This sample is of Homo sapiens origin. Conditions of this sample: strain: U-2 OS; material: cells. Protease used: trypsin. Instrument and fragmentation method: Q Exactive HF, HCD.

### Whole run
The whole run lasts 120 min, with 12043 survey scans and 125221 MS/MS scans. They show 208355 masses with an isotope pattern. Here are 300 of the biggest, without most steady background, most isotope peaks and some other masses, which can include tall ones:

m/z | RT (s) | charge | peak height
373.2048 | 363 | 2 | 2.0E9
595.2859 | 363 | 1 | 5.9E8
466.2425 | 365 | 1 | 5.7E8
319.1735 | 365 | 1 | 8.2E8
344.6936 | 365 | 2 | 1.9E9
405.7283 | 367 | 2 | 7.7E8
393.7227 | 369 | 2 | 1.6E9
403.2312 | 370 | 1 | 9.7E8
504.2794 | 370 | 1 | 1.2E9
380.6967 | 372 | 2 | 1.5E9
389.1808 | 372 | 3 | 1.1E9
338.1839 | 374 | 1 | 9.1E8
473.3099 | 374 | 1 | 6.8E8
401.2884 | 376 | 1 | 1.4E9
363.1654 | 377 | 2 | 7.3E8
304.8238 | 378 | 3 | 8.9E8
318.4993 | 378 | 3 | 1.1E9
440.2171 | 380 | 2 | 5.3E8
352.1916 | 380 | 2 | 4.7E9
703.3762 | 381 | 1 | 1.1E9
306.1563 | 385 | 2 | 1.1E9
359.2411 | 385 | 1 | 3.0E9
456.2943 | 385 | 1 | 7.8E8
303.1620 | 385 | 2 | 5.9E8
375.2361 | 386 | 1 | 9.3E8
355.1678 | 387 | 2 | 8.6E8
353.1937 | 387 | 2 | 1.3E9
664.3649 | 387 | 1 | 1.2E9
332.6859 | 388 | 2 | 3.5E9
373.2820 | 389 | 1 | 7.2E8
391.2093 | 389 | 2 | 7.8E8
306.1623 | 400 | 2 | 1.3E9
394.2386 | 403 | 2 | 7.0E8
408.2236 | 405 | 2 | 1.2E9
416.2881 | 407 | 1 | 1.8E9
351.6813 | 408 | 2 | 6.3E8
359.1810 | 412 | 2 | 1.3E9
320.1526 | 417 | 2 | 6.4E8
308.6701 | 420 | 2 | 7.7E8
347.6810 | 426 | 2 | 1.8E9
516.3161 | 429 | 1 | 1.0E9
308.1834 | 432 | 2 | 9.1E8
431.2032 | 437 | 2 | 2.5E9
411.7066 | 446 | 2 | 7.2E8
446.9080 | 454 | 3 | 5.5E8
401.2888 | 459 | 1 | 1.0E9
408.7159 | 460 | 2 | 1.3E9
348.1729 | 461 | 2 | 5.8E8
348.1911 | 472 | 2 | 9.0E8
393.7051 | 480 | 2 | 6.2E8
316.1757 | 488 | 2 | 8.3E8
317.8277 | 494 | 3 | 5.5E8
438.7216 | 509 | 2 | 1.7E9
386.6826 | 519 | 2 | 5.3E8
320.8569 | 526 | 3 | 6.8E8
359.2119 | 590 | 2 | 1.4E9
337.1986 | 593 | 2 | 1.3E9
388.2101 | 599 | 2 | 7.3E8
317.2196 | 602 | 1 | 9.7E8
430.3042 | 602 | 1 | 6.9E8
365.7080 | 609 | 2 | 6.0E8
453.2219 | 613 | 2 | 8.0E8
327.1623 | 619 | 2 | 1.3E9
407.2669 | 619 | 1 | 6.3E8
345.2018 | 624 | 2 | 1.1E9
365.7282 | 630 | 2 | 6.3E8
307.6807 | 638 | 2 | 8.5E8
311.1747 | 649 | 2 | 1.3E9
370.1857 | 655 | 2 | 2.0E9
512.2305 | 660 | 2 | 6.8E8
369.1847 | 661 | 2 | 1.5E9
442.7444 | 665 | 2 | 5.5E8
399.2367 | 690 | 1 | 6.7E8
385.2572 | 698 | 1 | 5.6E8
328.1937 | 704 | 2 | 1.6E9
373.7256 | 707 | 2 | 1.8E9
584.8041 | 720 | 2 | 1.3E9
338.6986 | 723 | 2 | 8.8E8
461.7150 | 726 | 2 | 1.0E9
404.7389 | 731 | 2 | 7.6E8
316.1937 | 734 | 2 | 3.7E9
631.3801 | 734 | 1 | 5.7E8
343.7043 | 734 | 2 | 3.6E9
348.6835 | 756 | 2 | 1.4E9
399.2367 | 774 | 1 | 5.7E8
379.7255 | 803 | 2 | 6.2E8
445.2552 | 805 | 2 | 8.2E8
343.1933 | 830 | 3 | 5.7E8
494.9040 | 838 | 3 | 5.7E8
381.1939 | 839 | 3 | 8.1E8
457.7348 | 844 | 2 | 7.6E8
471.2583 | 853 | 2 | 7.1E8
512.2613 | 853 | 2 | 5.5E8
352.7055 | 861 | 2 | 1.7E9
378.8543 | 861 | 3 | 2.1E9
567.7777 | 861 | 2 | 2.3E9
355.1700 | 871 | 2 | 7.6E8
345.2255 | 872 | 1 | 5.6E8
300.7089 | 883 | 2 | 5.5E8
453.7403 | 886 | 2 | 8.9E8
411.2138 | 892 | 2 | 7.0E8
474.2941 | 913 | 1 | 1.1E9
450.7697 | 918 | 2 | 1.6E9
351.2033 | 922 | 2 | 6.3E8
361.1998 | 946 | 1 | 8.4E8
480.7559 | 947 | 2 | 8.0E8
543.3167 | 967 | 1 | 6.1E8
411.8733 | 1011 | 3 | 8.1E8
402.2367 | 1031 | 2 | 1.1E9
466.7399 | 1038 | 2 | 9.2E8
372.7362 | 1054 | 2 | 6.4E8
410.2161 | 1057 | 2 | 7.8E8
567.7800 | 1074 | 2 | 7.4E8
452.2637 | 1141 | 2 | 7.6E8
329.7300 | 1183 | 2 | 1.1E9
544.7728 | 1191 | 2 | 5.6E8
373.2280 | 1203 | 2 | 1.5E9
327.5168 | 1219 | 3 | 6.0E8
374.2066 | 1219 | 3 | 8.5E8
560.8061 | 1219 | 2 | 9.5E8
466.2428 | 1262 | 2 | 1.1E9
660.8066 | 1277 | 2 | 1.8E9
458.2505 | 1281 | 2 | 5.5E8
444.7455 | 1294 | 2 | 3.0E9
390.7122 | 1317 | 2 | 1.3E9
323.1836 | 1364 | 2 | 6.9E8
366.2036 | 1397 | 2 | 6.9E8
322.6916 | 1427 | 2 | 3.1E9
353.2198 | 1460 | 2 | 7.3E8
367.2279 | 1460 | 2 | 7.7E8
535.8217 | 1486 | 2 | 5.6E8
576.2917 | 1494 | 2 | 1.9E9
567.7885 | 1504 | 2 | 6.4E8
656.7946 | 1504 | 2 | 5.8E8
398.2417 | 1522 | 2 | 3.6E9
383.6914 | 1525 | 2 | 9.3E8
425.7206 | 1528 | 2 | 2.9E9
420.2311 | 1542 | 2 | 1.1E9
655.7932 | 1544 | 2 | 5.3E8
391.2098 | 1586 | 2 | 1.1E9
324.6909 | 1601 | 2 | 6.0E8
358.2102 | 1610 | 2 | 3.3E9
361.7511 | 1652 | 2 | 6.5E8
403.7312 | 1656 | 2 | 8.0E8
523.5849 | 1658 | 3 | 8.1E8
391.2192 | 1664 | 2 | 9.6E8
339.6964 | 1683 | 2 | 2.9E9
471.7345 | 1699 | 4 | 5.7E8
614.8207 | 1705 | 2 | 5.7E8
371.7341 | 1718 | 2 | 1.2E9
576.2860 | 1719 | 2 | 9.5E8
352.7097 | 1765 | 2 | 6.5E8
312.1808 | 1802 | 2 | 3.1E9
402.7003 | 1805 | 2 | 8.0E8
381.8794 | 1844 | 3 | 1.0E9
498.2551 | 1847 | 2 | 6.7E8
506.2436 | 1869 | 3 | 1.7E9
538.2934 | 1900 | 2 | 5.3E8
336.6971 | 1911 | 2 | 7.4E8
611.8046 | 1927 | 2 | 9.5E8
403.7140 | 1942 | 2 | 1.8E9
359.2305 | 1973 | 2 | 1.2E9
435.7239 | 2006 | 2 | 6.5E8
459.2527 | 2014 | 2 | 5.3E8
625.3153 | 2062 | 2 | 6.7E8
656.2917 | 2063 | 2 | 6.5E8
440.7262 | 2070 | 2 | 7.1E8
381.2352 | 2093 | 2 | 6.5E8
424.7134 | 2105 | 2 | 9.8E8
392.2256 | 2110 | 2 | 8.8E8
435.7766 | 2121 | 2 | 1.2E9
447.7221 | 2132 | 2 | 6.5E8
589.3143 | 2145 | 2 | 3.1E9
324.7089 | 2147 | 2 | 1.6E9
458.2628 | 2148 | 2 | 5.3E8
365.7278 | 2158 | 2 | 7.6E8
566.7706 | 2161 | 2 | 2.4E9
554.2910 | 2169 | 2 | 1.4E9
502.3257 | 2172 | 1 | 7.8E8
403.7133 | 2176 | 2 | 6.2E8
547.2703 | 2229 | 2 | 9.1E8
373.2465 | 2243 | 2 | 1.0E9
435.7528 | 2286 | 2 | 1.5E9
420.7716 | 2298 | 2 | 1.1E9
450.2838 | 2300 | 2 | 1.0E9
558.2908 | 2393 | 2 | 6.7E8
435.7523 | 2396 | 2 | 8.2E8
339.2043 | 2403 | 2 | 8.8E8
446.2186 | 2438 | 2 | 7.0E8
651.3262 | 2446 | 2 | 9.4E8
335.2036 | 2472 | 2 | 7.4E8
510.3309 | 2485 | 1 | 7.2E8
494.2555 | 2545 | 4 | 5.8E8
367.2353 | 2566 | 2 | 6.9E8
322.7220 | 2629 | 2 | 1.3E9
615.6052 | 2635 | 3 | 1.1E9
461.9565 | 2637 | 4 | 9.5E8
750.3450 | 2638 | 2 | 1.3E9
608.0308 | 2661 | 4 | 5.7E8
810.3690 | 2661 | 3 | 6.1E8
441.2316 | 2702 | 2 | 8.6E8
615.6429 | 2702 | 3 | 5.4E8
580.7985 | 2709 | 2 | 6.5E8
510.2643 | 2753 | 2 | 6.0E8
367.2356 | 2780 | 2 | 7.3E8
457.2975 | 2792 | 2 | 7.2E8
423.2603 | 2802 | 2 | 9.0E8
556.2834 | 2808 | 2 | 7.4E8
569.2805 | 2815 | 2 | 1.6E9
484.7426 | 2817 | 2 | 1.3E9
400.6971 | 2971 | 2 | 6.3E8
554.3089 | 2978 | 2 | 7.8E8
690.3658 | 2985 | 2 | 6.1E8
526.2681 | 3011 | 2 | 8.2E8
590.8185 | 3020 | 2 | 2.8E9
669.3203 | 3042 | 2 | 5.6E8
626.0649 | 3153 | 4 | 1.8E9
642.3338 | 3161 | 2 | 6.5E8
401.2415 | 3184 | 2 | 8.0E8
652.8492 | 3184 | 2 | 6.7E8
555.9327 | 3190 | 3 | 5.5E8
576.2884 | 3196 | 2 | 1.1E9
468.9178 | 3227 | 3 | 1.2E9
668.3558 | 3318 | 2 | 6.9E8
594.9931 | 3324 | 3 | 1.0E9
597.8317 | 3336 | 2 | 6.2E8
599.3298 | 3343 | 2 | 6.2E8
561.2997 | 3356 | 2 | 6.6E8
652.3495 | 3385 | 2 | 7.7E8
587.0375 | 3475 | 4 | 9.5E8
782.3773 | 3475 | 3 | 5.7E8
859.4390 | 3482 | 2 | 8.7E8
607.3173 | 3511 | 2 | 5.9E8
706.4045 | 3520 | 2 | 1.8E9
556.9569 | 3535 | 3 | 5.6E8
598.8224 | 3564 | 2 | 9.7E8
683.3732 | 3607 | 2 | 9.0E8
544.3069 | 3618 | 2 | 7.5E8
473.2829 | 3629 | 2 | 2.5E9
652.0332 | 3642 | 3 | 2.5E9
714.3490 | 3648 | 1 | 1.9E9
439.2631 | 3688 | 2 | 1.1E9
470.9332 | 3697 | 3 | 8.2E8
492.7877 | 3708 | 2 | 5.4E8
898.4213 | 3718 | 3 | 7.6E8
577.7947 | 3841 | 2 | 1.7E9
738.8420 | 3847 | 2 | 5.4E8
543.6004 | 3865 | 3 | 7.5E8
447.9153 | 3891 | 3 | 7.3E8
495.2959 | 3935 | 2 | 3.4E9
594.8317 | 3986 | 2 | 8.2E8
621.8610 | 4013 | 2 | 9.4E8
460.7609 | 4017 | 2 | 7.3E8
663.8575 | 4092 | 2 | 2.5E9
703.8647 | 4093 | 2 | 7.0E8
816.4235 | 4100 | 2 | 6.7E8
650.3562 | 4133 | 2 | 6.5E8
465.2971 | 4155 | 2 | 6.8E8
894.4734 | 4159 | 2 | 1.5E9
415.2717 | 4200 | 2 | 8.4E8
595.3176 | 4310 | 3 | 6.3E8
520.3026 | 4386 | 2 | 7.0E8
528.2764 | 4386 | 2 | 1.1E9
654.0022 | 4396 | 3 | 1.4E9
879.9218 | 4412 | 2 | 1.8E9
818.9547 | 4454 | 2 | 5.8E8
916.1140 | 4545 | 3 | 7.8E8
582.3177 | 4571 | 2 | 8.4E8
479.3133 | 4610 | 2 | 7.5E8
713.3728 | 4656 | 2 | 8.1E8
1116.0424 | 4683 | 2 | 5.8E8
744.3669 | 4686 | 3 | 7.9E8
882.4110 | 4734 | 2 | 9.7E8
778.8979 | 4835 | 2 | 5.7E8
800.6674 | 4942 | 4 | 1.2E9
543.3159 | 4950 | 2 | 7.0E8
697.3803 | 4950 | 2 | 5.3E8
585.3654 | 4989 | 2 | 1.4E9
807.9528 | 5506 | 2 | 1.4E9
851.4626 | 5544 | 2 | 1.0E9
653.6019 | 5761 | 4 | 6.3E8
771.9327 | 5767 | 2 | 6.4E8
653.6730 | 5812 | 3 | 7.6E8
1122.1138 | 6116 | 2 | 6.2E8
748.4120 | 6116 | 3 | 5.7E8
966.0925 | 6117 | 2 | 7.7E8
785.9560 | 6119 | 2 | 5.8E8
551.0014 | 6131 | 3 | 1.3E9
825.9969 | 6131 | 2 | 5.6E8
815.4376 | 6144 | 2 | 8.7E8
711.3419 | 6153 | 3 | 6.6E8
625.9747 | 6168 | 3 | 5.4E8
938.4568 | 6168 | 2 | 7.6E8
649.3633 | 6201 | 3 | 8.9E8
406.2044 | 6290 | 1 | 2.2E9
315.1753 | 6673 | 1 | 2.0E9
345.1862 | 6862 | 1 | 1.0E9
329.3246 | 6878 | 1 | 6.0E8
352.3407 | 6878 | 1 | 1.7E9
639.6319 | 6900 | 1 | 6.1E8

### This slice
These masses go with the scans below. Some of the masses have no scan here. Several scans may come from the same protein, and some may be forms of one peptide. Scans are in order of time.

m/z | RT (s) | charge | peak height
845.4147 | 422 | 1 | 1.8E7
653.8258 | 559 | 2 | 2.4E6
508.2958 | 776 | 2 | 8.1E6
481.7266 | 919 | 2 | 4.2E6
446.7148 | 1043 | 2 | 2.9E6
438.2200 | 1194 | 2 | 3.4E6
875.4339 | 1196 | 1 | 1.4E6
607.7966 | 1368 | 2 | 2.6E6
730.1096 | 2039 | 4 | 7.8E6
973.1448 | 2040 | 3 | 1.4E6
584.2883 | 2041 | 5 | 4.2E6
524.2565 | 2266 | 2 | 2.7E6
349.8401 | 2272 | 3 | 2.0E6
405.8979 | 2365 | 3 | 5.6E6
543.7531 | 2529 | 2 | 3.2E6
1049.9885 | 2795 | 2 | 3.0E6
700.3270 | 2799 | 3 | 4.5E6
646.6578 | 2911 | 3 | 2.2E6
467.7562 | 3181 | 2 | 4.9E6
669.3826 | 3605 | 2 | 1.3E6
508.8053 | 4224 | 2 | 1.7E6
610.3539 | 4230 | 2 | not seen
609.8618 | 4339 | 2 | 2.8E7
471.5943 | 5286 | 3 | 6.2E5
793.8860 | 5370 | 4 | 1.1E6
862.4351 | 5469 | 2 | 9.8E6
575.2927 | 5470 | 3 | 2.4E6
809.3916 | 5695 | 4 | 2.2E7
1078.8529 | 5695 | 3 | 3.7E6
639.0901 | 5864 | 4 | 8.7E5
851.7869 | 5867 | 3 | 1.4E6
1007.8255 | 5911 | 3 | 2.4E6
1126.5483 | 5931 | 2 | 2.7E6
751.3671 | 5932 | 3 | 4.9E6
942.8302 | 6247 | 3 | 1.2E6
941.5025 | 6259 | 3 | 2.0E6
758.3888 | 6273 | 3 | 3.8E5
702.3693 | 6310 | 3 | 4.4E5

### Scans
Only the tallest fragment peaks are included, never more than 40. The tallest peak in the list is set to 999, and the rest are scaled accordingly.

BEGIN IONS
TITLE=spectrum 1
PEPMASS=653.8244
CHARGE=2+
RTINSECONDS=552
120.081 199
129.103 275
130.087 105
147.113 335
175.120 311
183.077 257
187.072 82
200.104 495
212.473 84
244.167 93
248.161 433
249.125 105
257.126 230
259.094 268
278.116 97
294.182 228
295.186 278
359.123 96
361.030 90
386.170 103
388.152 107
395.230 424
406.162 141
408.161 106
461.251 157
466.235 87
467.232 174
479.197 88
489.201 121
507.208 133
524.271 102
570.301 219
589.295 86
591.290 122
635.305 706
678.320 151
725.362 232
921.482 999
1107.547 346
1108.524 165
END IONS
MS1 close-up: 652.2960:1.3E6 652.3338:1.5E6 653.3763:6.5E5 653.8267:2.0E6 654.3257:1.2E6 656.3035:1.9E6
Fragment assignments:
- y1-H2O, 129.103
- y1-NH3, 130.087
- y1, 147.113
- b2-NH3, 183.077
- int. GE, 187.072
- b2, 200.104
- y2, 244.167
- b3, 257.126
- b4, 386.170
- int. PVAGHE, 591.290
- y7, 725.362
- y9, 921.482
- y11, 1107.547
Call: AQGEPVAGHESPK [0.99]
Protein: Protein transport protein Sec31A (SEC31A, O94979)

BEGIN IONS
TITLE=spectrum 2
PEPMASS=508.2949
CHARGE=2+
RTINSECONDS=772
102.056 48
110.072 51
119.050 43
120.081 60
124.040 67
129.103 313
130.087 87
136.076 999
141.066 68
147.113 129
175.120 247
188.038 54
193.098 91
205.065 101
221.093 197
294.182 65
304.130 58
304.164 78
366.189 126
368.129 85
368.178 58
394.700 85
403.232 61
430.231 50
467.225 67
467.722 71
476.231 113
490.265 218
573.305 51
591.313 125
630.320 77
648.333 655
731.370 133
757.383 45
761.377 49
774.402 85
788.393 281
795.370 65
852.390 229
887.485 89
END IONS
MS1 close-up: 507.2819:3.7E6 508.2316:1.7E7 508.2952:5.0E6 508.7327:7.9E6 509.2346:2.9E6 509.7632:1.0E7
Fragment assignments:
- imm(E), 102.056
- y1-H2O, 129.103
- y1-NH3, 130.087
- y1, 147.113
- y6-NH3, 757.383
- y6, 774.402
- y7, 887.485
Call: KLQEQLEK [0.75] / KLLSPSNEK [0.15]
More than one sequence is compatible with the scan.
Protein: Ribosome-binding protein 1 (RRBP1, Q9P2E9), if the peptide is right
Looks chimeric with: YGM[Oxidation]GTSVER/2 at m/z 508.23, with y1 175.120, b2 221.093, y2 304.164, b3 368.129, y3 403.232, y4 490.265, y5 591.313, y6 648.333, y7 795.370, y8 852.390

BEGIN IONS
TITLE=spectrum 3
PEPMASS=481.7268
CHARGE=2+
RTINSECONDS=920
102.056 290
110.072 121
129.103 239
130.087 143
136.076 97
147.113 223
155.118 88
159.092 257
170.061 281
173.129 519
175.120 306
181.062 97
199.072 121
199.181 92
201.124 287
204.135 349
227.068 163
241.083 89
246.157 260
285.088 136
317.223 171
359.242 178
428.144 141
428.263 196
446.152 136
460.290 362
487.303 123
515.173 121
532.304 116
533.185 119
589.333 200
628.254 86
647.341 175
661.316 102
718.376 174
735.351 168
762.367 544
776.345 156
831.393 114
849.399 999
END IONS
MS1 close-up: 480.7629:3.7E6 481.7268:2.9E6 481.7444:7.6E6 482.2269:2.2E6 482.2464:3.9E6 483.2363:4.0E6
Fragment assignments:
- a1, 102.056
- y1, 175.120
- b2-H2O, 227.068
- y2, 246.157
- y3, 359.242
- y4, 460.290
- y5, 589.333
- y6, 718.376
Call: EDEETLAR [0.99]
Protein: CWF19-like protein 1 (CWF19L1, Q69YN2)

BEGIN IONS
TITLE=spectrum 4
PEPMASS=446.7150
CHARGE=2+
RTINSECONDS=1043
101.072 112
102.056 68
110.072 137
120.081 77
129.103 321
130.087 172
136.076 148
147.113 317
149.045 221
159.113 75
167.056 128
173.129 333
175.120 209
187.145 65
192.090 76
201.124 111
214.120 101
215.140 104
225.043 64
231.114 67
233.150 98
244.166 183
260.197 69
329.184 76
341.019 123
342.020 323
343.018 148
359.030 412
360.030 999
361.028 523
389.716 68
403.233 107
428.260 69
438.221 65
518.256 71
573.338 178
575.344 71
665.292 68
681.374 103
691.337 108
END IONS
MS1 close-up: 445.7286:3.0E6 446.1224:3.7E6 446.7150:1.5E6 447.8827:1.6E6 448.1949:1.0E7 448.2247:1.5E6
Fragment assignments:
- y1, 175.120
- y3, 403.233
- y4, 518.256
- y5, 665.292
Call: LNM[Oxidation]DLDR [0.90]
Protein: Wings apart-like protein homolog (WAPL, Q7Z5K2)

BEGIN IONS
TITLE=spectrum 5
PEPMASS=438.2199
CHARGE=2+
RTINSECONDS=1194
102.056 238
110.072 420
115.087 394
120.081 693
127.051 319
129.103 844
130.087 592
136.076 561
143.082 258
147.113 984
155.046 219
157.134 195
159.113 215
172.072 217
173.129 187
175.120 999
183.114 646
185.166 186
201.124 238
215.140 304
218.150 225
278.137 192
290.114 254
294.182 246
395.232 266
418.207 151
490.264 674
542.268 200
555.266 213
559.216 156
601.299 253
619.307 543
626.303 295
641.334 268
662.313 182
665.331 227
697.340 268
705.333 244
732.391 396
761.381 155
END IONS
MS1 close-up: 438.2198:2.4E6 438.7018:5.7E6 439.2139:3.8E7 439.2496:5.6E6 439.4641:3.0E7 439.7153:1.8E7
Fragment assignments:
- y1-H2O, 129.103
- y1-NH3, 130.087
- y1, 147.113
- a2, 183.114
- y2-NH3, 201.124
- y2, 218.150
- b5, 559.216
- y6, 665.331
Call: [Gln->pyro-Glu]-QVSNM[Oxidation]VAK [0.99]
Protein: DNA-dependent protein kinase catalytic subunit (PRKDC, P78527)
Looks chimeric with: KHEAFESDLAAHQDR/4 at m/z 439.21, with y1 175.120, y3 418.207, y4 555.266, y5 626.303, y6 697.340

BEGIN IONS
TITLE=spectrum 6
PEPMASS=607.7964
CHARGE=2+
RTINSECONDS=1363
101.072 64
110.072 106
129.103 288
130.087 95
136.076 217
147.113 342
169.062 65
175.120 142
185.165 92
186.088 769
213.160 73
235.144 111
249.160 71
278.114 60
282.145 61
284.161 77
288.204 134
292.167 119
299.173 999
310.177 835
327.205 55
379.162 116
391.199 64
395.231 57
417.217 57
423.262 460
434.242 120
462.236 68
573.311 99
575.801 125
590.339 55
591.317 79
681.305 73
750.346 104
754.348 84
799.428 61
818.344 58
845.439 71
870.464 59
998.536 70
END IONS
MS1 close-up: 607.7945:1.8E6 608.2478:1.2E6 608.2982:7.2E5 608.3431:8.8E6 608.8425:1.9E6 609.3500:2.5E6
Fragment assignments:
- imm(H), 110.072
- y1, 175.120
Call: AAEM[Oxidation]EHLLER [0.60] / KHDNEGSGSKR [0.10]
More than one sequence is compatible with the scan.
Protein: E3 ubiquitin-protein ligase synoviolin (SYVN1, Q86TM6), if the peptide is right

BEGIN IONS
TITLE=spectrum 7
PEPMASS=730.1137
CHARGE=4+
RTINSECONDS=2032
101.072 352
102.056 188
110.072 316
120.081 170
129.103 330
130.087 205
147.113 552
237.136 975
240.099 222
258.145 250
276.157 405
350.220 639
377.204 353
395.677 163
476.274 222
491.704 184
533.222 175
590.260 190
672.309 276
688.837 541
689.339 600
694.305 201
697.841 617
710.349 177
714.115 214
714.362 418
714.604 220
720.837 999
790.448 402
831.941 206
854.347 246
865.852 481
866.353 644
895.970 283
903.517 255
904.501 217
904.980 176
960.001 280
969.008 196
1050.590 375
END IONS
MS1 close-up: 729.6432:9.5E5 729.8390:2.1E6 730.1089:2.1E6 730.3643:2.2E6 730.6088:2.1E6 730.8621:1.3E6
Fragment assignments:
- imm(Q), 101.072
- imm(E), 102.056
- imm(H), 110.072
- imm(F), 120.081
- y1-H2O, 129.103
- y1-NH3, 130.087
- y1, 147.113
- y2-H2O, 258.145
- y2, 276.157
- y3, 377.204
- y4, 476.274
- b9^2, 491.704
- b15^3, 590.260
- b17^3, 672.309
- y14-NH3^2, 831.941
- b8, 854.347
- y15-NH3^2, 895.970
- y8, 903.517
- y16-NH3^2, 960.001
- y9, 1050.590
Call: M[Oxidation]PSHQGAEQQQQQHHVFISQVVTEK [0.90]
Protein: Protein transport protein Sec31A (SEC31A, O94979)

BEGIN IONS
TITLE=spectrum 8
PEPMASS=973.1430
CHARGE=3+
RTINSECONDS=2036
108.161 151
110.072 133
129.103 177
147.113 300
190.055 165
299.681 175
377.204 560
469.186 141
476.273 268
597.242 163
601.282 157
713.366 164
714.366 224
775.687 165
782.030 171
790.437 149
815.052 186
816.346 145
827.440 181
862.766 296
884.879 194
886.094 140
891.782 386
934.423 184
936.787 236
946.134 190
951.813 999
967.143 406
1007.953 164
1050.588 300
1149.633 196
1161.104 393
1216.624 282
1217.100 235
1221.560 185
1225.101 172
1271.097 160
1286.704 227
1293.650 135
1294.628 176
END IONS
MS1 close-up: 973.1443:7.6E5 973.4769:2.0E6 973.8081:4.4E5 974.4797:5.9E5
Same neutral mass as scan 7, at another charge and at about the same time. The peaks in common include scan 7's y1, y3, y4 and y9.
Fragment assignments:
- imm(H), 110.072
- y1-H2O, 129.103
- y1, 147.113
- y3, 377.204
- b4, 469.186
- y4, 476.273
- b5, 597.242
- y7, 790.437
- b14^2, 816.346
- y22^3, 862.766
- b15^2, 884.879
- y23^3, 891.782
- b16^2, 934.423
- p-CH4SO^3, 951.813
- p-H2O^3, 967.143
- b17^2, 1007.953
- y9, 1050.588
- y10, 1149.633
- y20^2, 1161.104
- y21-NH3^2, 1216.624
- b21^2, 1221.560
- y21^2, 1225.101
- b22^2, 1271.097
- y11, 1286.704
- y22^2, 1293.650
Call: M[Oxidation]PSHQGAEQQQQQHHVFISQVVTEK [0.90]
Protein: Protein transport protein Sec31A (SEC31A, O94979)

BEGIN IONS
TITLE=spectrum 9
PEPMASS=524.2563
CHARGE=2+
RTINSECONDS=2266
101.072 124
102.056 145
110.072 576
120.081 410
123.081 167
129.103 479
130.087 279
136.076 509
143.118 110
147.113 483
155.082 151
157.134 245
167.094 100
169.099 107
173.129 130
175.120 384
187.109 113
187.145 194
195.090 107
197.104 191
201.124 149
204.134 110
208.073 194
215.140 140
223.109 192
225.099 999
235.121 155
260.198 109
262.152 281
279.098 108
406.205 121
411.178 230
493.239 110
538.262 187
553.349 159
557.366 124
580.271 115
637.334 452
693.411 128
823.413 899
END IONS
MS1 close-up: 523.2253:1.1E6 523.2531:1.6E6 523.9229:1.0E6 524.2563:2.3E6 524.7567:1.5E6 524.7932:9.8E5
Fragment assignments:
- imm(E), 102.056
- imm(H), 110.072
- imm(F), 120.081
- y1, 175.120
- a2, 197.104
- b2, 225.099
- y2, 262.152
- b3, 411.178
- y4, 538.262
- y5, 637.334
- y6, 823.413
Call: SHWVFESR [0.99]
Protein: Golgi apparatus membrane protein TVP23 homolog B (TVP23B, Q9NYZ1) (or a close relative)

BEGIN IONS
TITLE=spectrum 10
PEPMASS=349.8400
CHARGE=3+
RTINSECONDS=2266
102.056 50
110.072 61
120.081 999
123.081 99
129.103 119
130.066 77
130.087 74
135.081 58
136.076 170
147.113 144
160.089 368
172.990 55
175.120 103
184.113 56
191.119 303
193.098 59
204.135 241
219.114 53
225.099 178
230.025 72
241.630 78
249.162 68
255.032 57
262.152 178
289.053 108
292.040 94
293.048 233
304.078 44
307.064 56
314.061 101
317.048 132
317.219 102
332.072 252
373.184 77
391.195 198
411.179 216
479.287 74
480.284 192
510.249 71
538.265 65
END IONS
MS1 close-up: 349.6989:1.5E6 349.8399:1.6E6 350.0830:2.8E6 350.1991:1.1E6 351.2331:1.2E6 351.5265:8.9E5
The same neutral mass as scan 9, in a different charge state and at about the same time. Shared peaks include scan 9's b2, b3, y1, y2 and y4.
Fragment assignments:
- imm(E), 102.056
- imm(H), 110.072
- imm(F), 120.081
- y1, 175.120
- b2, 225.099
- y2, 262.152
- y3-H2O, 373.184
- y3, 391.195
- b3, 411.179
- b4, 510.249
- y4, 538.265
Call: SHWVFESR [0.99]
Protein: Golgi apparatus membrane protein TVP23 homolog B (TVP23B, Q9NYZ1) (or a close relative)

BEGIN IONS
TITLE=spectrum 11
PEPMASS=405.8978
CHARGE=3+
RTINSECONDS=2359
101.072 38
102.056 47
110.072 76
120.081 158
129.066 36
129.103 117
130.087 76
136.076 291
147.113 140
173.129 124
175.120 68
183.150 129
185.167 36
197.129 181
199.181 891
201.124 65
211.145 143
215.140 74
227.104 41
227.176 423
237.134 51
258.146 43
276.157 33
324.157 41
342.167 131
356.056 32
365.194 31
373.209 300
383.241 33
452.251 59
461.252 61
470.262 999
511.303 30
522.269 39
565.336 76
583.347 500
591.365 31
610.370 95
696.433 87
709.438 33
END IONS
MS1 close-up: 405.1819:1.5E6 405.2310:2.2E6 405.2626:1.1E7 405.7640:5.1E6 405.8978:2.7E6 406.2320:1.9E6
Fragment assignments:
- imm(Q), 101.072
- a1, 102.056
- imm(H), 110.072
- y1-H2O, 129.103
- y1-NH3, 130.087
- imm(Y), 136.076
- y1, 147.113
- a2, 215.140
- y3, 383.241
- y4, 511.303
- y5, 610.370
- y6, 709.438
Call: ELYTVVQHVK [0.99]
Protein: Wings apart-like protein homolog (WAPL, Q7Z5K2)
Looks chimeric with: IILPPEK/2 at m/z 405.26, with b2 227.176, y2 276.157, y3 373.209, y4 470.262, y5 583.347, y6 696.433

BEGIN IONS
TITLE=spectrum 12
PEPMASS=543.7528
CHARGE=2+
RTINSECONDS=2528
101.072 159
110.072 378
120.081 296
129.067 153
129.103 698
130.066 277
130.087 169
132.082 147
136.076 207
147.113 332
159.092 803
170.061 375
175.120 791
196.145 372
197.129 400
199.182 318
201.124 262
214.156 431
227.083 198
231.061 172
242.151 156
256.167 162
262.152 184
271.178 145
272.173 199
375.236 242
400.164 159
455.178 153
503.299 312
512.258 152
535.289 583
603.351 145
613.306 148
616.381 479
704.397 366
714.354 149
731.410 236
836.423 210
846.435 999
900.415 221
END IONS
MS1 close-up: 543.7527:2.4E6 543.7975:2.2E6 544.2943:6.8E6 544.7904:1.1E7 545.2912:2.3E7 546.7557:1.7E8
Fragment assignments:
- imm(F), 120.081
- y1-H2O, 129.103
- y1-NH3, 130.087
- y1, 147.113
- imm(W), 159.092
- y2-NH3, 201.124
- y4, 512.258
- y5, 613.306
- y6, 714.354
- y8-CH4SO, 836.423
- y8, 900.415
Call: WGETTFM[Oxidation]AK [0.99]
Protein: Wings apart-like protein homolog (WAPL, Q7Z5K2)

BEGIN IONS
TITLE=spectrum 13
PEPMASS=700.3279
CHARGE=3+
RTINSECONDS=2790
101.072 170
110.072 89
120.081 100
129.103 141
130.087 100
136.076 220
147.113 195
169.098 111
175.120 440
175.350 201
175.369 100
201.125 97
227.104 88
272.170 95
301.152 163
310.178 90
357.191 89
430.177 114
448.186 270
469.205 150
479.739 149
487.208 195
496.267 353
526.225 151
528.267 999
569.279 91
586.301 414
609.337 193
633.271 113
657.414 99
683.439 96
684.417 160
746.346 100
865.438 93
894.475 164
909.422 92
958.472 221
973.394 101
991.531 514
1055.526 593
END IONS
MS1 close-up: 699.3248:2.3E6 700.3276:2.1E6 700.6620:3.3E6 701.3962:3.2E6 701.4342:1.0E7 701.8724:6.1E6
Fragment assignments:
- imm(Q), 101.072
- y1-H2O, 129.103
- y1-NH3, 130.087
- imm(Y), 136.076
- y1, 147.113
- int. AP, 169.098
- int. PE, 227.104
- b3, 301.152
- y2, 310.178
- b4-H2O, 430.177
- b4, 448.186
- int. PEGGQ, 469.205
- y7^2, 479.739
- y8-CH4SO^2, 496.267
- int. PEGGQG, 526.225
- y8^2, 528.267
- int. PPM[Oxidation]YQ, 633.271
- y7-CH4SO, 894.475
- y7, 958.472
- y8-CH4SO, 991.531
- y8, 1055.526
Call: ATQM[Oxidation]PEGGQGAPPM[Oxidation]YQLYK [0.90]
Protein: DNA-dependent protein kinase catalytic subunit (PRKDC, P78527)

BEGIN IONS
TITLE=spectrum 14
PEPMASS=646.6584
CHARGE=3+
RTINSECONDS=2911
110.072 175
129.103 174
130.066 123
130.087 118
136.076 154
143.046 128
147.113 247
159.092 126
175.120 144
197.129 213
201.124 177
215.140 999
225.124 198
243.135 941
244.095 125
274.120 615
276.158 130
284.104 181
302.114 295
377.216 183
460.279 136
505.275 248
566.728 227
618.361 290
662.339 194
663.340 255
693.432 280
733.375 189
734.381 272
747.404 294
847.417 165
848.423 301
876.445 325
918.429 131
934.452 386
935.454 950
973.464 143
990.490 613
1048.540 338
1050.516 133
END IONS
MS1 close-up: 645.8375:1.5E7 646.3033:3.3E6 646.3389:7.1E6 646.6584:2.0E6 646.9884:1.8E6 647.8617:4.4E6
Fragment assignments:
- imm(H), 110.072
- y1-H2O, 129.103
- y1-NH3, 130.087
- y1, 147.113
- imm(W), 159.092
- b9^2, 566.728
- y7, 693.432
Call: HWNHPDSEELPGPPVVK [0.60] / WDTERVFEVNASNLEK at M+1 [0.20]
More than one sequence is compatible with the scan.
Protein: Wings apart-like protein homolog (WAPL, Q7Z5K2), if the peptide is right

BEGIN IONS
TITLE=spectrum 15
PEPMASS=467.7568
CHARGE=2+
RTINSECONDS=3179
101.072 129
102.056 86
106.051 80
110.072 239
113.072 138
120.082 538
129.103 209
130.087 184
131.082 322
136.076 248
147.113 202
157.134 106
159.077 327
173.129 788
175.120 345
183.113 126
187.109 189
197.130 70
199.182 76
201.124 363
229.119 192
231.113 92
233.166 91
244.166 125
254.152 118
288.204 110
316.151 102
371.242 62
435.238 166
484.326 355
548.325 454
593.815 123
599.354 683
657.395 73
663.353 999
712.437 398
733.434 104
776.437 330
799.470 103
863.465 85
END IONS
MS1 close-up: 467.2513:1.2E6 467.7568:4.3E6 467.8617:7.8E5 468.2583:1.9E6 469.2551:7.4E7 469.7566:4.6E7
Fragment assignments:
- a2, 131.082
- b2, 159.077
- y1, 175.120
- a3, 244.166
- b3-H2O, 254.152
- y2, 288.204
- int. SLD, 316.151
- y3-CH4SO, 371.242
- y3, 435.238
- y4-CH4SO, 484.326
- y4, 548.325
- y5-CH4SO, 599.354
- y5, 663.353
- y6-CH4SO, 712.437
- y6, 776.437
- y7-CH4SO, 799.470
- y7, 863.465
Call: ASLDLM[Oxidation]IR [0.99]
Protein: Wings apart-like protein homolog (WAPL, Q7Z5K2)

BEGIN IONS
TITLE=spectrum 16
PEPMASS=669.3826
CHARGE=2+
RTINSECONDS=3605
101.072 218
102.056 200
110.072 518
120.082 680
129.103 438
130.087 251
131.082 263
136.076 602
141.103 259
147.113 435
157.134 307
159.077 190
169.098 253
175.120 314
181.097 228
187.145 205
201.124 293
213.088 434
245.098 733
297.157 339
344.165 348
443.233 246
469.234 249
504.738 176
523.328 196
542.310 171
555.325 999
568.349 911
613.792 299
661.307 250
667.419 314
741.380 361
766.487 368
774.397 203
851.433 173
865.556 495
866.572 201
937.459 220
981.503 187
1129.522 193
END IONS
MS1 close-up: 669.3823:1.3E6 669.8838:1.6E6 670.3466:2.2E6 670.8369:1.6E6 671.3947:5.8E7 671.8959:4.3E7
Fragment assignments:
- a1, 102.056
- y1-H2O, 129.103
- y1-NH3, 130.087
- y1, 147.113
- a2, 201.124
- int. VPM[Oxidation], 344.165
- int. VPM[Oxidation]V, 443.233
- y11-CH4SO^2, 523.328
- y11^2, 555.325
- y6, 568.349
- y7, 667.419
- y8, 766.487
- y9, 865.556
Call: EVPM[Oxidation]VVVPPVGAK [0.99]
Protein: Ribosome-binding protein 1 (RRBP1, Q9P2E9)

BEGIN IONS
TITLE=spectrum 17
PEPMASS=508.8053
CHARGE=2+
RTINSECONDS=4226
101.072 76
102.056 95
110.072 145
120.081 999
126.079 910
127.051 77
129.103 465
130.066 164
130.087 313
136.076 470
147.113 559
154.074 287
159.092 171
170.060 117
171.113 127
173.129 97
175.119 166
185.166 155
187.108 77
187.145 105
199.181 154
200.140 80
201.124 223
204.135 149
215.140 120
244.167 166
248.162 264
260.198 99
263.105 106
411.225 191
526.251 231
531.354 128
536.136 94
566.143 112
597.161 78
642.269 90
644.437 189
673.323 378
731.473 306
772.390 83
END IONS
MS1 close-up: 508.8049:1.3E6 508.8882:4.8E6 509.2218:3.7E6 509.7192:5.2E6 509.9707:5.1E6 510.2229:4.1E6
Fragment assignments:
- y1-H2O, 129.103
- y1-NH3, 130.087
- y1, 147.113
- y2, 260.198
- y5, 531.354
- y6, 644.437
- y7, 731.473
Call: GDLSLSLALK [0.99]
Protein: Linker for activation of T-cells family member 2 (LAT2, Q9GZY6)

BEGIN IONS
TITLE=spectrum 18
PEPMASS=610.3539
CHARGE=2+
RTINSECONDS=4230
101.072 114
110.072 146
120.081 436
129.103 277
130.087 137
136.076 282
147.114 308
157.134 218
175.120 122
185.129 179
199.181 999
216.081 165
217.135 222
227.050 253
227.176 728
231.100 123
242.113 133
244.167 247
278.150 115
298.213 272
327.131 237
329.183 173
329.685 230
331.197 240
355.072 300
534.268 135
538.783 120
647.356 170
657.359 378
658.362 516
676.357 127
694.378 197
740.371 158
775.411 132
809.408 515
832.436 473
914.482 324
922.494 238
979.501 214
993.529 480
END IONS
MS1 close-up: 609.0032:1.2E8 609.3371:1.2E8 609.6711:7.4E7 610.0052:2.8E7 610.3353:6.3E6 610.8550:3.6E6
Fragment assignments:
- y1-H2O, 129.103
- y1-NH3, 130.087
- imm(Y), 136.076
- y1, 147.114
- int. LA-CO, 157.134
- int. LA, 185.129
- a2, 199.181
- b2, 227.176
- y2, 244.167
- b3, 298.213
- y3, 331.197
- y6, 694.378
- y7, 809.408
- y8, 922.494
- y9, 993.529
Call: LLALN[Deamidated]SLYSPK [0.99]
Protein: DNA-dependent protein kinase catalytic subunit (PRKDC, P78527)

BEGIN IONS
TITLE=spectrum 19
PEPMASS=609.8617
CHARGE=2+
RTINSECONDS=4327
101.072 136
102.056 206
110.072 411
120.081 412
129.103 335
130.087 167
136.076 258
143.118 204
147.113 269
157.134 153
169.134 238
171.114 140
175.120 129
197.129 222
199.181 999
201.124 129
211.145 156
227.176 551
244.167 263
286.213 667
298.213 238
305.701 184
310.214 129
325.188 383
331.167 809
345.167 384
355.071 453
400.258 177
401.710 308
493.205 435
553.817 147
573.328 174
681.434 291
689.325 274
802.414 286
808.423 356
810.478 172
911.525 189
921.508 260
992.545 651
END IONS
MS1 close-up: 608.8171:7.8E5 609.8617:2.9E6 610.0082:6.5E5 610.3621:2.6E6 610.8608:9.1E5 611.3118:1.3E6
Relative to scan 18, the neutral mass is about 0.98 Da lighter. Recurring here: scan 18's b2, b3, y1 and y2. Shifted by that mass: that scan's y7 to 808.423, y8 to 921.508, y9 to 992.545.
Fragment assignments:
- y1-H2O, 129.103
- y1-NH3, 130.087
- imm(Y), 136.076
- y1, 147.113
- a2, 199.181
- b2, 227.176
- y2, 244.167
- b3, 298.213
- y7, 808.423
- y8, 921.508
- y9, 992.545
Call: LLALNSLYSPK [0.99]
Protein: DNA-dependent protein kinase catalytic subunit (PRKDC, P78527)

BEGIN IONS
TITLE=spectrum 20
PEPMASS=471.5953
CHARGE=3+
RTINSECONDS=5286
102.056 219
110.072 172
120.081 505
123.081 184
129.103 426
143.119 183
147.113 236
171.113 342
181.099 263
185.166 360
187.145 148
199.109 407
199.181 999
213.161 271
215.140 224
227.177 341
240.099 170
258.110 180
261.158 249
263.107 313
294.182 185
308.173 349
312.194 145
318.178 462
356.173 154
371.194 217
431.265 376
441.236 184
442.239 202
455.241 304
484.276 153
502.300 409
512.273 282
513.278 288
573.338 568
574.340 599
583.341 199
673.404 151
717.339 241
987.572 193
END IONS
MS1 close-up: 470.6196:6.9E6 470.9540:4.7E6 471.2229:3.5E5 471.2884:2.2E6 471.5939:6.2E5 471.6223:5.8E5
Fragment assignments:
- imm(E), 102.056
- imm(H), 110.072
- imm(F), 120.081
- a2, 185.166
- y2-CH4SO, 199.109
- b2, 213.161
- y2, 263.107
- int. VAH, 308.173
- int. AHF, 356.173
- int. LEQ, 371.194
- int. VAHF, 455.241
- int. LEQL, 484.276
- b9^2, 502.300
- b5, 583.341
- y6, 717.339
Call: VLEQLIVAHFPM[Oxidation] [0.55]
Protein: DNA-dependent protein kinase catalytic subunit (PRKDC, P78527), if the peptide is right

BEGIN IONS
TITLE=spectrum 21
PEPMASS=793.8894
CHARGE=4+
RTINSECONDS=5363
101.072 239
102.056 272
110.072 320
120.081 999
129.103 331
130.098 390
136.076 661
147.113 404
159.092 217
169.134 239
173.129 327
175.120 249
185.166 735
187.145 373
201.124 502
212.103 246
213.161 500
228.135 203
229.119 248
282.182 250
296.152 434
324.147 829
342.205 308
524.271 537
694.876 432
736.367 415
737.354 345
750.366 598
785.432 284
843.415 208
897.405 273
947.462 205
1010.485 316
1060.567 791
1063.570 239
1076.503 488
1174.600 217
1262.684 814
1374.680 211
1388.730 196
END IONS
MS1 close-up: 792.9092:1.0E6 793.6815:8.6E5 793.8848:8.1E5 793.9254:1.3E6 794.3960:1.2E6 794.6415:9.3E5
Fragment assignments:
- imm(E), 102.056
- imm(H), 110.072
- imm(F), 120.081
- y1-H2O, 129.103
- imm(Y), 136.076
- y1, 147.113
- y4, 524.271
- b7, 736.367
- y6, 750.366
- y7, 897.405
- b9, 947.462
- y8, 1010.485
- b10, 1076.503
Call: VVLHDGDPNEPVSDYINANIIM[Oxidation]PEFETK [0.90]
Protein: Tyrosine-protein phosphatase non-receptor type 11 (PTPN11, Q06124)

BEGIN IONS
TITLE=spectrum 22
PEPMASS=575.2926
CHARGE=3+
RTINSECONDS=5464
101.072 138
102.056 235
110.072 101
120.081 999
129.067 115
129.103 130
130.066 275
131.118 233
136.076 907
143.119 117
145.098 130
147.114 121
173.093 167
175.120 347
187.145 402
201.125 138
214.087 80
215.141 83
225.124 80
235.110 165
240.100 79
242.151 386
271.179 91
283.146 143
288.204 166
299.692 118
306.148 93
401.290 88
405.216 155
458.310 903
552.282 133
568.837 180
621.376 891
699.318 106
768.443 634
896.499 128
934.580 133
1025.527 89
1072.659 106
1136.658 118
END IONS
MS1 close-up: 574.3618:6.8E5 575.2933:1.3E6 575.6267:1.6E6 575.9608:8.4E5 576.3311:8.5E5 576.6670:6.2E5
Fragment assignments:
- imm(Q), 101.072
- imm(E), 102.056
- imm(F), 120.081
- imm(Y), 136.076
- y1, 175.120
- b2-NH3, 225.124
- b2, 242.151
- y2-NH3, 271.179
- y2, 288.204
- y3, 401.290
- b3, 405.216
- y4, 458.310
- b4, 552.282
- y5, 621.376
- b5, 699.318
- y6, 768.443
- y7, 896.499
Call: LQYFM[Oxidation]EQFYGIIR [0.99]
Protein: DNA-dependent protein kinase catalytic subunit (PRKDC, P78527)

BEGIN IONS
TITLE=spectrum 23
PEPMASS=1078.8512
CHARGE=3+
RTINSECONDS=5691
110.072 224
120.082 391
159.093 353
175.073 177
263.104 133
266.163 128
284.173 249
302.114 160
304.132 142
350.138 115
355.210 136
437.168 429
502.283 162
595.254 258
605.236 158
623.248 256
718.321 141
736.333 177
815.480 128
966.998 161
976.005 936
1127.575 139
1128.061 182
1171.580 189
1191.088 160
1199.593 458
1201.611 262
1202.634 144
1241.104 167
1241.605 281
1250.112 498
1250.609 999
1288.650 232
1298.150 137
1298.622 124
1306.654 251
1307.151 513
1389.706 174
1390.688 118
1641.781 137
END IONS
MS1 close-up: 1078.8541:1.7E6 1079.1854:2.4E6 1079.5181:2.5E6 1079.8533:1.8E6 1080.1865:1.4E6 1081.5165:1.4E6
Fragment assignments:
- imm(H), 110.072
- imm(F), 120.082
- imm(W), 159.093
- b2, 175.073
- int. FD, 263.104
- y2-H2O, 266.163
- y2, 284.173
- int. DW, 302.114
- b3-H2O, 304.132
- int. SFD, 350.138
- y3, 355.210
- b4, 437.168
- y4, 502.283
- a5, 595.254
- b5-H2O, 605.236
- b5, 623.248
- b6-H2O, 718.321
- b6, 736.333
- y7, 815.480
- y18-H2O^2, 966.998
- y18^2, 976.005
- y21^2, 1127.575
- y23-NH3^2, 1191.088
- y23^2, 1199.593
- y11, 1201.611
- y24-H2O^2, 1241.104
- y24-NH3^2, 1241.605
- y24^2, 1250.112
- y24^2 isotope, 1250.609
- y12, 1288.650
- y25-NH3^2, 1298.150
- y25^2, 1306.654
- y25^2 isotope, 1307.151
- y13, 1389.706
- y26-H2O^2, 1390.688
- y15, 1641.781
Call: SSFDWLTGSSTDPLVDHTSPSSDSLLFAHK [0.99]
Protein: DNA-dependent protein kinase catalytic subunit (PRKDC, P78527)

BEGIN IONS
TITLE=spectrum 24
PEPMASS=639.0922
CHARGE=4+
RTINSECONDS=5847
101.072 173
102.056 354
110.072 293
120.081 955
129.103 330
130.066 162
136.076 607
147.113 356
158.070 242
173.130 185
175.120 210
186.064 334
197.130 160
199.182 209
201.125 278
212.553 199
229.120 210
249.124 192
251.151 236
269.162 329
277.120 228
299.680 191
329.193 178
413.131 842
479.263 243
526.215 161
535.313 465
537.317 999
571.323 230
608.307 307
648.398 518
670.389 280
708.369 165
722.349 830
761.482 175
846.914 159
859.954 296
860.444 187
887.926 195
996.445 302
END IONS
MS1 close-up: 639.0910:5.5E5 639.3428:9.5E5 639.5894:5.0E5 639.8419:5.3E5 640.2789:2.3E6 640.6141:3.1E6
Fragment assignments:
- imm(E), 102.056
- imm(H), 110.072
- y1-H2O, 129.103
- y1, 147.113
- b2, 251.151
- b4, 479.263
- y5, 535.313
- b5, 608.307
- y6, 648.398
- b13^2, 708.369
- b6, 722.349
- y7, 761.482
- y16^2, 859.954
- b16-H2O^2, 887.926
Call: HLDLENITTGHLAM[Oxidation]ETLLSLTSK [0.90]
Protein: Wings apart-like protein homolog (WAPL, Q7Z5K2)

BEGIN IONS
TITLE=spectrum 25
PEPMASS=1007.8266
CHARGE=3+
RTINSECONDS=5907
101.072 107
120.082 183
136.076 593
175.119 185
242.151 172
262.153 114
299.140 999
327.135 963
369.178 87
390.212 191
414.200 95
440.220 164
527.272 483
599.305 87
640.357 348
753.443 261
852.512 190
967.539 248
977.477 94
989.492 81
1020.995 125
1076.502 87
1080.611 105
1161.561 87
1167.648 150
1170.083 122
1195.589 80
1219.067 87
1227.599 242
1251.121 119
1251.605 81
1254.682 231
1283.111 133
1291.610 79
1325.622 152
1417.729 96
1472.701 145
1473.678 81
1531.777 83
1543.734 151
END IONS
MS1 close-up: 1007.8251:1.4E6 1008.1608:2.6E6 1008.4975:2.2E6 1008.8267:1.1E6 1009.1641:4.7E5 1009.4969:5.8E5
Fragment assignments:
- imm(Q), 101.072
- imm(F), 120.082
- imm(Y), 136.076
- y1, 175.119
- int. IQ, 242.151
- y2, 262.153
- a2, 299.140
- b2, 327.135
- y3, 390.212
- int. IQN[Deamidated]G, 414.200
- b3, 440.220
- y4, 527.272
- y5, 640.357
- y6, 753.443
- y7, 852.512
- y8, 967.539
- y16^2, 977.477
- y17^2, 1020.995
- y18-NH3^2, 1076.502
- y9, 1080.611
- y20-NH3^2, 1161.561
- y10, 1167.648
- y20^2, 1170.083
- y21-CH4SO^2, 1195.589
- y21-NH3^2, 1219.067
- y21^2, 1227.599
- y11, 1254.682
- y22-NH3^2, 1283.111
- y22^2, 1291.610
- y12, 1417.729
- y13, 1531.777
Call: YYIQN[Deamidated]GIQSFM[Oxidation]QNYSSIDVLLHQSR [0.98]
Protein: DNA-dependent protein kinase catalytic subunit (PRKDC, P78527)

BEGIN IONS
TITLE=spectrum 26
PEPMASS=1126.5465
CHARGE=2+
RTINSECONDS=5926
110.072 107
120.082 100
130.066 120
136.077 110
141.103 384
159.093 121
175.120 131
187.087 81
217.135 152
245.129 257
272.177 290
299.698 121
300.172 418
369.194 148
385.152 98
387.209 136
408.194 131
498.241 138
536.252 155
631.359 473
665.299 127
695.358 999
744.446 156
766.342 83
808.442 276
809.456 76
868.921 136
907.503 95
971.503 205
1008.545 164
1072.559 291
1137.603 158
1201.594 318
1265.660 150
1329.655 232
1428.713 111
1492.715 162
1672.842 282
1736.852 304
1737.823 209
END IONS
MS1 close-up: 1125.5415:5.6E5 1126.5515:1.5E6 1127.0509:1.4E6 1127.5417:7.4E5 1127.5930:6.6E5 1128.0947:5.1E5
Fragment assignments:
- imm(F), 120.082
- imm(Y), 136.077
- imm(W), 159.093
- y1, 175.120
- int. PF-CO, 217.135
- int. PF, 245.129
- a2, 272.177
- b2, 300.172
- b3-H2O, 369.194
- b3, 387.209
- int. PFY, 408.194
- b4-H2O, 498.241
- int. PFYQ, 536.252
- y5-CH4SO, 631.359
- int. PFYQE, 665.299
- y5, 695.358
- y6-CH4SO, 744.446
- int. PFYQET, 766.342
- y6, 808.442
- y13^2, 868.921
- y7-CH4SO, 907.503
- y7, 971.503
- y8, 1072.559
- y9-CH4SO, 1137.603
- y9, 1201.594
- y10-CH4SO, 1265.660
- y10, 1329.655
- y11-CH4SO, 1428.713
- y11, 1492.715
- y13-CH4SO, 1672.842
- y13, 1736.852
Call: IWSEPFYQETYLPYM[Oxidation]IR [0.99]
Protein: DNA-dependent protein kinase catalytic subunit (PRKDC, P78527)

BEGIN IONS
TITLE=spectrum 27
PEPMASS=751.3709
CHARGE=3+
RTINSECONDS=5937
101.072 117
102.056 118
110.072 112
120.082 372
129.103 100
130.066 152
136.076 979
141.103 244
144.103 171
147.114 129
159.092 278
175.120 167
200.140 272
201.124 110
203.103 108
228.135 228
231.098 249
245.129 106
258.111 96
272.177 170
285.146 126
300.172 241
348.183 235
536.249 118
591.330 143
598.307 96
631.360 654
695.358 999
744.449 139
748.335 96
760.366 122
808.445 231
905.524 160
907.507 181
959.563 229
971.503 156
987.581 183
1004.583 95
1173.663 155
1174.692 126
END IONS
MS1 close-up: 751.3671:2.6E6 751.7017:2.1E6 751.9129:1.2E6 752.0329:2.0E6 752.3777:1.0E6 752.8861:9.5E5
The same neutral mass as scan 26, at another charge and at about the same time. Recurring here: scan 26's b2, y1, y5, y6 and y7.
Fragment assignments:
- imm(Q), 101.072
- imm(E), 102.056
- imm(F), 120.082
- imm(Y), 136.076
- imm(W), 159.092
- y1, 175.120
- int. ET-CO, 203.103
- int. ET, 231.098
- int. PF, 245.129
- int. QE, 258.111
- a2, 272.177
- b2, 300.172
- y5^2, 348.183
- int. PFYQ, 536.249
- y4, 598.307
- y5-CH4SO, 631.360
- y5, 695.358
- y6-CH4SO, 744.449
- b6, 760.366
- y6, 808.445
- y7-CH4SO, 907.507
- y7, 971.503
Call: IWSEPFYQETYLPYM[Oxidation]IR [0.90]
Protein: DNA-dependent protein kinase catalytic subunit (PRKDC, P78527)

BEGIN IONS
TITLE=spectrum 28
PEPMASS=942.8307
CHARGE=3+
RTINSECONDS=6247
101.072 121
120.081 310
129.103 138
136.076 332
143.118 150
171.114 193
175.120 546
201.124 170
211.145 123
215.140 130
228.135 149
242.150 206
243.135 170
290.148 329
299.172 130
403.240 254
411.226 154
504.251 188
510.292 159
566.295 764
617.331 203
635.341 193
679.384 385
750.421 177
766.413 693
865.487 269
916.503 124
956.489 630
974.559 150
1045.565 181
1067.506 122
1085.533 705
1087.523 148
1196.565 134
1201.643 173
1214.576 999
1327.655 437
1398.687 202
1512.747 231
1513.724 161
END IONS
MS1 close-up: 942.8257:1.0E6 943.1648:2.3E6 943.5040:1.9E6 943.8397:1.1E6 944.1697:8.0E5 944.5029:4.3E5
Fragment assignments:
- imm(Y), 136.076
- a2, 143.118
- b2, 171.114
- y1, 175.120
- int. LS, 201.124
- int. PL, 211.145
- int. LE-CO, 215.140
- int. LN, 228.135
- int. LE, 243.135
- y2, 290.148
- int. LNA, 299.172
- int. PLAE, 411.226
- int. PLAEV, 510.292
- y4, 566.295
- b6-H2O, 617.331
- b6, 635.341
- y5, 679.384
- y6, 766.413
- b9, 916.503
- y7, 956.489
- b10, 1045.565
- y8-H2O, 1067.506
- y8, 1085.533
- y9-H2O, 1196.565
- b12, 1201.643
- y9, 1214.576
- y10, 1327.655
- y11, 1398.687
- y12, 1512.747
Call: LGLSYTPLAEVGLNALEEW[Trp->Kynurenin]SIYIDR [0.90]
Protein: DNA-dependent protein kinase catalytic subunit (PRKDC, P78527)

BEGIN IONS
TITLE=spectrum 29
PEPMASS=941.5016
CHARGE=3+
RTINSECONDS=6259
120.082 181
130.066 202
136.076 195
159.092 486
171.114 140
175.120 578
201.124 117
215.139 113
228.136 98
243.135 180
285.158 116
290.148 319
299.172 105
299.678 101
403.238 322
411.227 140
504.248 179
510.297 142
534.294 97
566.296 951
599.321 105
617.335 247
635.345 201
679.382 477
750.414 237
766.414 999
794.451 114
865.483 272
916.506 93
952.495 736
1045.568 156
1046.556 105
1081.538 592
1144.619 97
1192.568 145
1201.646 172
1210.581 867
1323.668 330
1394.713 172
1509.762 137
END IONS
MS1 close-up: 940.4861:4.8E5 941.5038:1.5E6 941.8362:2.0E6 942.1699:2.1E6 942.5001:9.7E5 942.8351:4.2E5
Relative to scan 28, this peptide measures about 3.99 Da lighter. Recurring here: scan 28's b6, b10, b12, y1, y2, y4, y5 and y6. Shifted by that mass: scan 28's y7 to 952.495, y8 to 1081.538, y9 to 1210.581, y10 to 1323.668, y11 to 1394.713.
Fragment assignments:
- imm(Y), 136.076
- imm(W), 159.092
- b2, 171.114
- y1, 175.120
- int. LS, 201.124
- int. LE-CO, 215.139
- int. LN, 228.136
- int. LE, 243.135
- int. GLN, 285.158
- y2, 290.148
- int. LNA, 299.172
- int. PLAE, 411.227
- int. PLAEV, 510.297
- b5, 534.294
- y4, 566.296
- b6-H2O, 617.335
- b6, 635.345
- y5, 679.382
- y6, 766.414
- y7, 952.495
- b10, 1045.568
- y8, 1081.538
- y9-H2O, 1192.568
- b12, 1201.646
- y9, 1210.581
- y10, 1323.668
- y11, 1394.713
Call: LGLSYTPLAEVGLNALEEWSIYIDR [0.99]
Protein: DNA-dependent protein kinase catalytic subunit (PRKDC, P78527)

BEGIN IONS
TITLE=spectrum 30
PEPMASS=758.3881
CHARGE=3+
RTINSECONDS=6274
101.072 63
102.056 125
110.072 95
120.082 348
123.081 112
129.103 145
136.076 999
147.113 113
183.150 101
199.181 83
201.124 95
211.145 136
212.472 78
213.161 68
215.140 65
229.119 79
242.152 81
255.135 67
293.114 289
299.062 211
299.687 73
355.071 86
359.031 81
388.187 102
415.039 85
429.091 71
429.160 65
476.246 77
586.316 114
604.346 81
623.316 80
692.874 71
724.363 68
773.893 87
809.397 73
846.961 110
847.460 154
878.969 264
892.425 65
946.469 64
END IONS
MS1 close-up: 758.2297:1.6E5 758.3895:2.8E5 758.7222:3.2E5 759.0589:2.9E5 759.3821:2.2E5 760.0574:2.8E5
Fragment assignments:
- imm(Q), 101.072
- imm(E), 102.056
- imm(H), 110.072
- imm(F), 120.082
- y1-H2O, 129.103
- imm(Y), 136.076
- y1, 147.113
- int. PL-CO, 183.150
- int. PL, 211.145
- int. LV, 213.161
- int. QL, 242.152
- int. YE, 293.114
- b3, 388.187
- y4, 476.246
- y5, 623.316
- y11^2, 724.363
- y12^2, 773.893
- y6, 809.397
- y14-CH4SO^2, 846.961
- y14-CH4SO^2 isotope, 847.460
- y14^2, 878.969
- y7, 946.469
Call: [Gln->pyro-Glu]-QLYEPLVM[Oxidation]QLIHWFTNNK [0.99]
Protein: DNA-dependent protein kinase catalytic subunit (PRKDC, P78527)

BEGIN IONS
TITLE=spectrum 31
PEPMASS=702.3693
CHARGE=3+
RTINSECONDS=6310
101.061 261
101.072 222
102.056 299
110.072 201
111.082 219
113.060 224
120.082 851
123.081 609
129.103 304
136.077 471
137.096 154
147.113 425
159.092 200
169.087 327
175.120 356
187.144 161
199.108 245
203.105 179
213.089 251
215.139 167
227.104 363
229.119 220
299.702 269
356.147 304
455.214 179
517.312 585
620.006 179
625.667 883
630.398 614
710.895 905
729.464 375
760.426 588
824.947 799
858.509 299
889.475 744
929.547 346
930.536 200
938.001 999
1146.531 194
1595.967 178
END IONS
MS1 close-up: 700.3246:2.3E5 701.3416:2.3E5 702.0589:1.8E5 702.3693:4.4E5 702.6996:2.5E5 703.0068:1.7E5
Fragment assignments:
- a1, 102.056
- y1, 175.120
- int. IT-CO, 187.144
- int. TP, 199.108
- a2, 203.105
- b2-H2O, 213.089
- int. IT, 215.139
- int. PE, 227.104
- int. EV, 229.119
- int. PEE, 356.147
- int. PEEV, 455.214
- y5, 517.312
- y18^3, 625.667
- y6, 630.398
- y14^2, 710.895
- y7, 729.464
- y15^2, 760.426
- y16^2, 824.947
- y8, 858.509
- y17^2, 889.475
- y9, 929.547
- y18^2, 938.001
Call: ETPEEVAADVLAEVITAAVR and a sodium ion in place of a proton (+21.982 Da), position not fixed by the fragments [0.90]
Protein: A-kinase anchor protein 8 (AKAP8, O43823)

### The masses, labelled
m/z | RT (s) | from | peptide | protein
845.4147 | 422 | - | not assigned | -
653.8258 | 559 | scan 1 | AQGEPVAGHESPK | SEC31A
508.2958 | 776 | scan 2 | KLQEQLEK (uncertain) | RRBP1, if the peptide is right
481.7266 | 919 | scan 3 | EDEETLAR | CWF19L1
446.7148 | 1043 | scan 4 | LNM[Oxidation]DLDR | WAPL
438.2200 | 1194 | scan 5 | [Gln->pyro-Glu]-QVSNM[Oxidation]VAK | PRKDC
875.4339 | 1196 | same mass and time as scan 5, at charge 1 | [Gln->pyro-Glu]-QVSNM[Oxidation]VAK | PRKDC
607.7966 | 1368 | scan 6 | AAEM[Oxidation]EHLLER (uncertain) | SYVN1, if the peptide is right
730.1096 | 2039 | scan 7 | M[Oxidation]PSHQGAEQQQQQHHVFISQVVTEK | SEC31A
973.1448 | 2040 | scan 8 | M[Oxidation]PSHQGAEQQQQQHHVFISQVVTEK | SEC31A
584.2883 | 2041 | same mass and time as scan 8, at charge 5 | M[Oxidation]PSHQGAEQQQQQHHVFISQVVTEK | SEC31A
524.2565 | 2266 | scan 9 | SHWVFESR | TVP23B (or a close relative)
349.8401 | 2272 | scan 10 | SHWVFESR | TVP23B (or a close relative)
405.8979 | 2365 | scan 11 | ELYTVVQHVK | WAPL
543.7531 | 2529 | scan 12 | WGETTFM[Oxidation]AK | WAPL
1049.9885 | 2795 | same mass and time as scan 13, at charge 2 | ATQM[Oxidation]PEGGQGAPPM[Oxidation]YQLYK | PRKDC
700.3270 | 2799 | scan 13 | ATQM[Oxidation]PEGGQGAPPM[Oxidation]YQLYK | PRKDC
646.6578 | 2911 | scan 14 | HWNHPDSEELPGPPVVK (uncertain) | WAPL, if the peptide is right
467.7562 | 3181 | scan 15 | ASLDLM[Oxidation]IR | WAPL
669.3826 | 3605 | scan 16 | EVPM[Oxidation]VVVPPVGAK | RRBP1
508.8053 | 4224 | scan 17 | GDLSLSLALK | LAT2
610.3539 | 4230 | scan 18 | LLALN[Deamidated]SLYSPK | PRKDC
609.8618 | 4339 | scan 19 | LLALNSLYSPK | PRKDC
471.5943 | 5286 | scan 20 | VLEQLIVAHFPM[Oxidation] (uncertain) | PRKDC, if the peptide is right
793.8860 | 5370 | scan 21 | VVLHDGDPNEPVSDYINANIIM[Oxidation]PEFETK | PTPN11
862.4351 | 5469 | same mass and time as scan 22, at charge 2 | LQYFM[Oxidation]EQFYGIIR | PRKDC
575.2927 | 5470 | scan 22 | LQYFM[Oxidation]EQFYGIIR | PRKDC
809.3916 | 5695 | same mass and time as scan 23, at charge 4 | SSFDWLTGSSTDPLVDHTSPSSDSLLFAHK | PRKDC
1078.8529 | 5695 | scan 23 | SSFDWLTGSSTDPLVDHTSPSSDSLLFAHK | PRKDC
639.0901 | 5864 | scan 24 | HLDLENITTGHLAM[Oxidation]ETLLSLTSK | WAPL
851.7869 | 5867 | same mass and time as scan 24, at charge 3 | HLDLENITTGHLAM[Oxidation]ETLLSLTSK | WAPL
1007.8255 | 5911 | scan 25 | YYIQN[Deamidated]GIQSFM[Oxidation]QNYSSIDVLLHQSR | PRKDC
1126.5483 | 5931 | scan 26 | IWSEPFYQETYLPYM[Oxidation]IR | PRKDC
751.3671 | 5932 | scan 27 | IWSEPFYQETYLPYM[Oxidation]IR | PRKDC
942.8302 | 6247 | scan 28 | LGLSYTPLAEVGLNALEEW[Trp->Kynurenin]SIYIDR | PRKDC
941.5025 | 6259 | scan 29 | LGLSYTPLAEVGLNALEEWSIYIDR | PRKDC
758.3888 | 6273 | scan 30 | [Gln->pyro-Glu]-QLYEPLVM[Oxidation]QLIHWFTNNK | PRKDC
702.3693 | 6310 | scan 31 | ETPEEVAADVLAEVITAAVR with a sodium ion in place of a proton (+21.982 Da) (unlocalised) | AKAP8

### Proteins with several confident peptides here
- Scans 1, 7 and 8: 2 peptides of Protein transport protein Sec31A (SEC31A, O94979). These scans cover residues 412-436 and 789-801 of its 1220 residues.
- Scans 4, 11, 12, 15 and 24: 5 peptides of Wings apart-like protein homolog (WAPL, Q7Z5K2). These scans cover residues 35-43, 631-640, 732-746 and 783-805 of its 1190 residues. Scan 14 may belong here too.
- Scans 5, 13, 18, 19, 22, 23, 25, 26, 27, 28, 29 and 30: 9 peptides of DNA-dependent protein kinase catalytic subunit (PRKDC, P78527). These scans cover residues 322-329, 338-350, 758-782, 945-963, 982-999, 2539-2549, 2654-2683, 3030-3046 and 3101-3125 of its 4128 residues. Scan 20 may belong here too.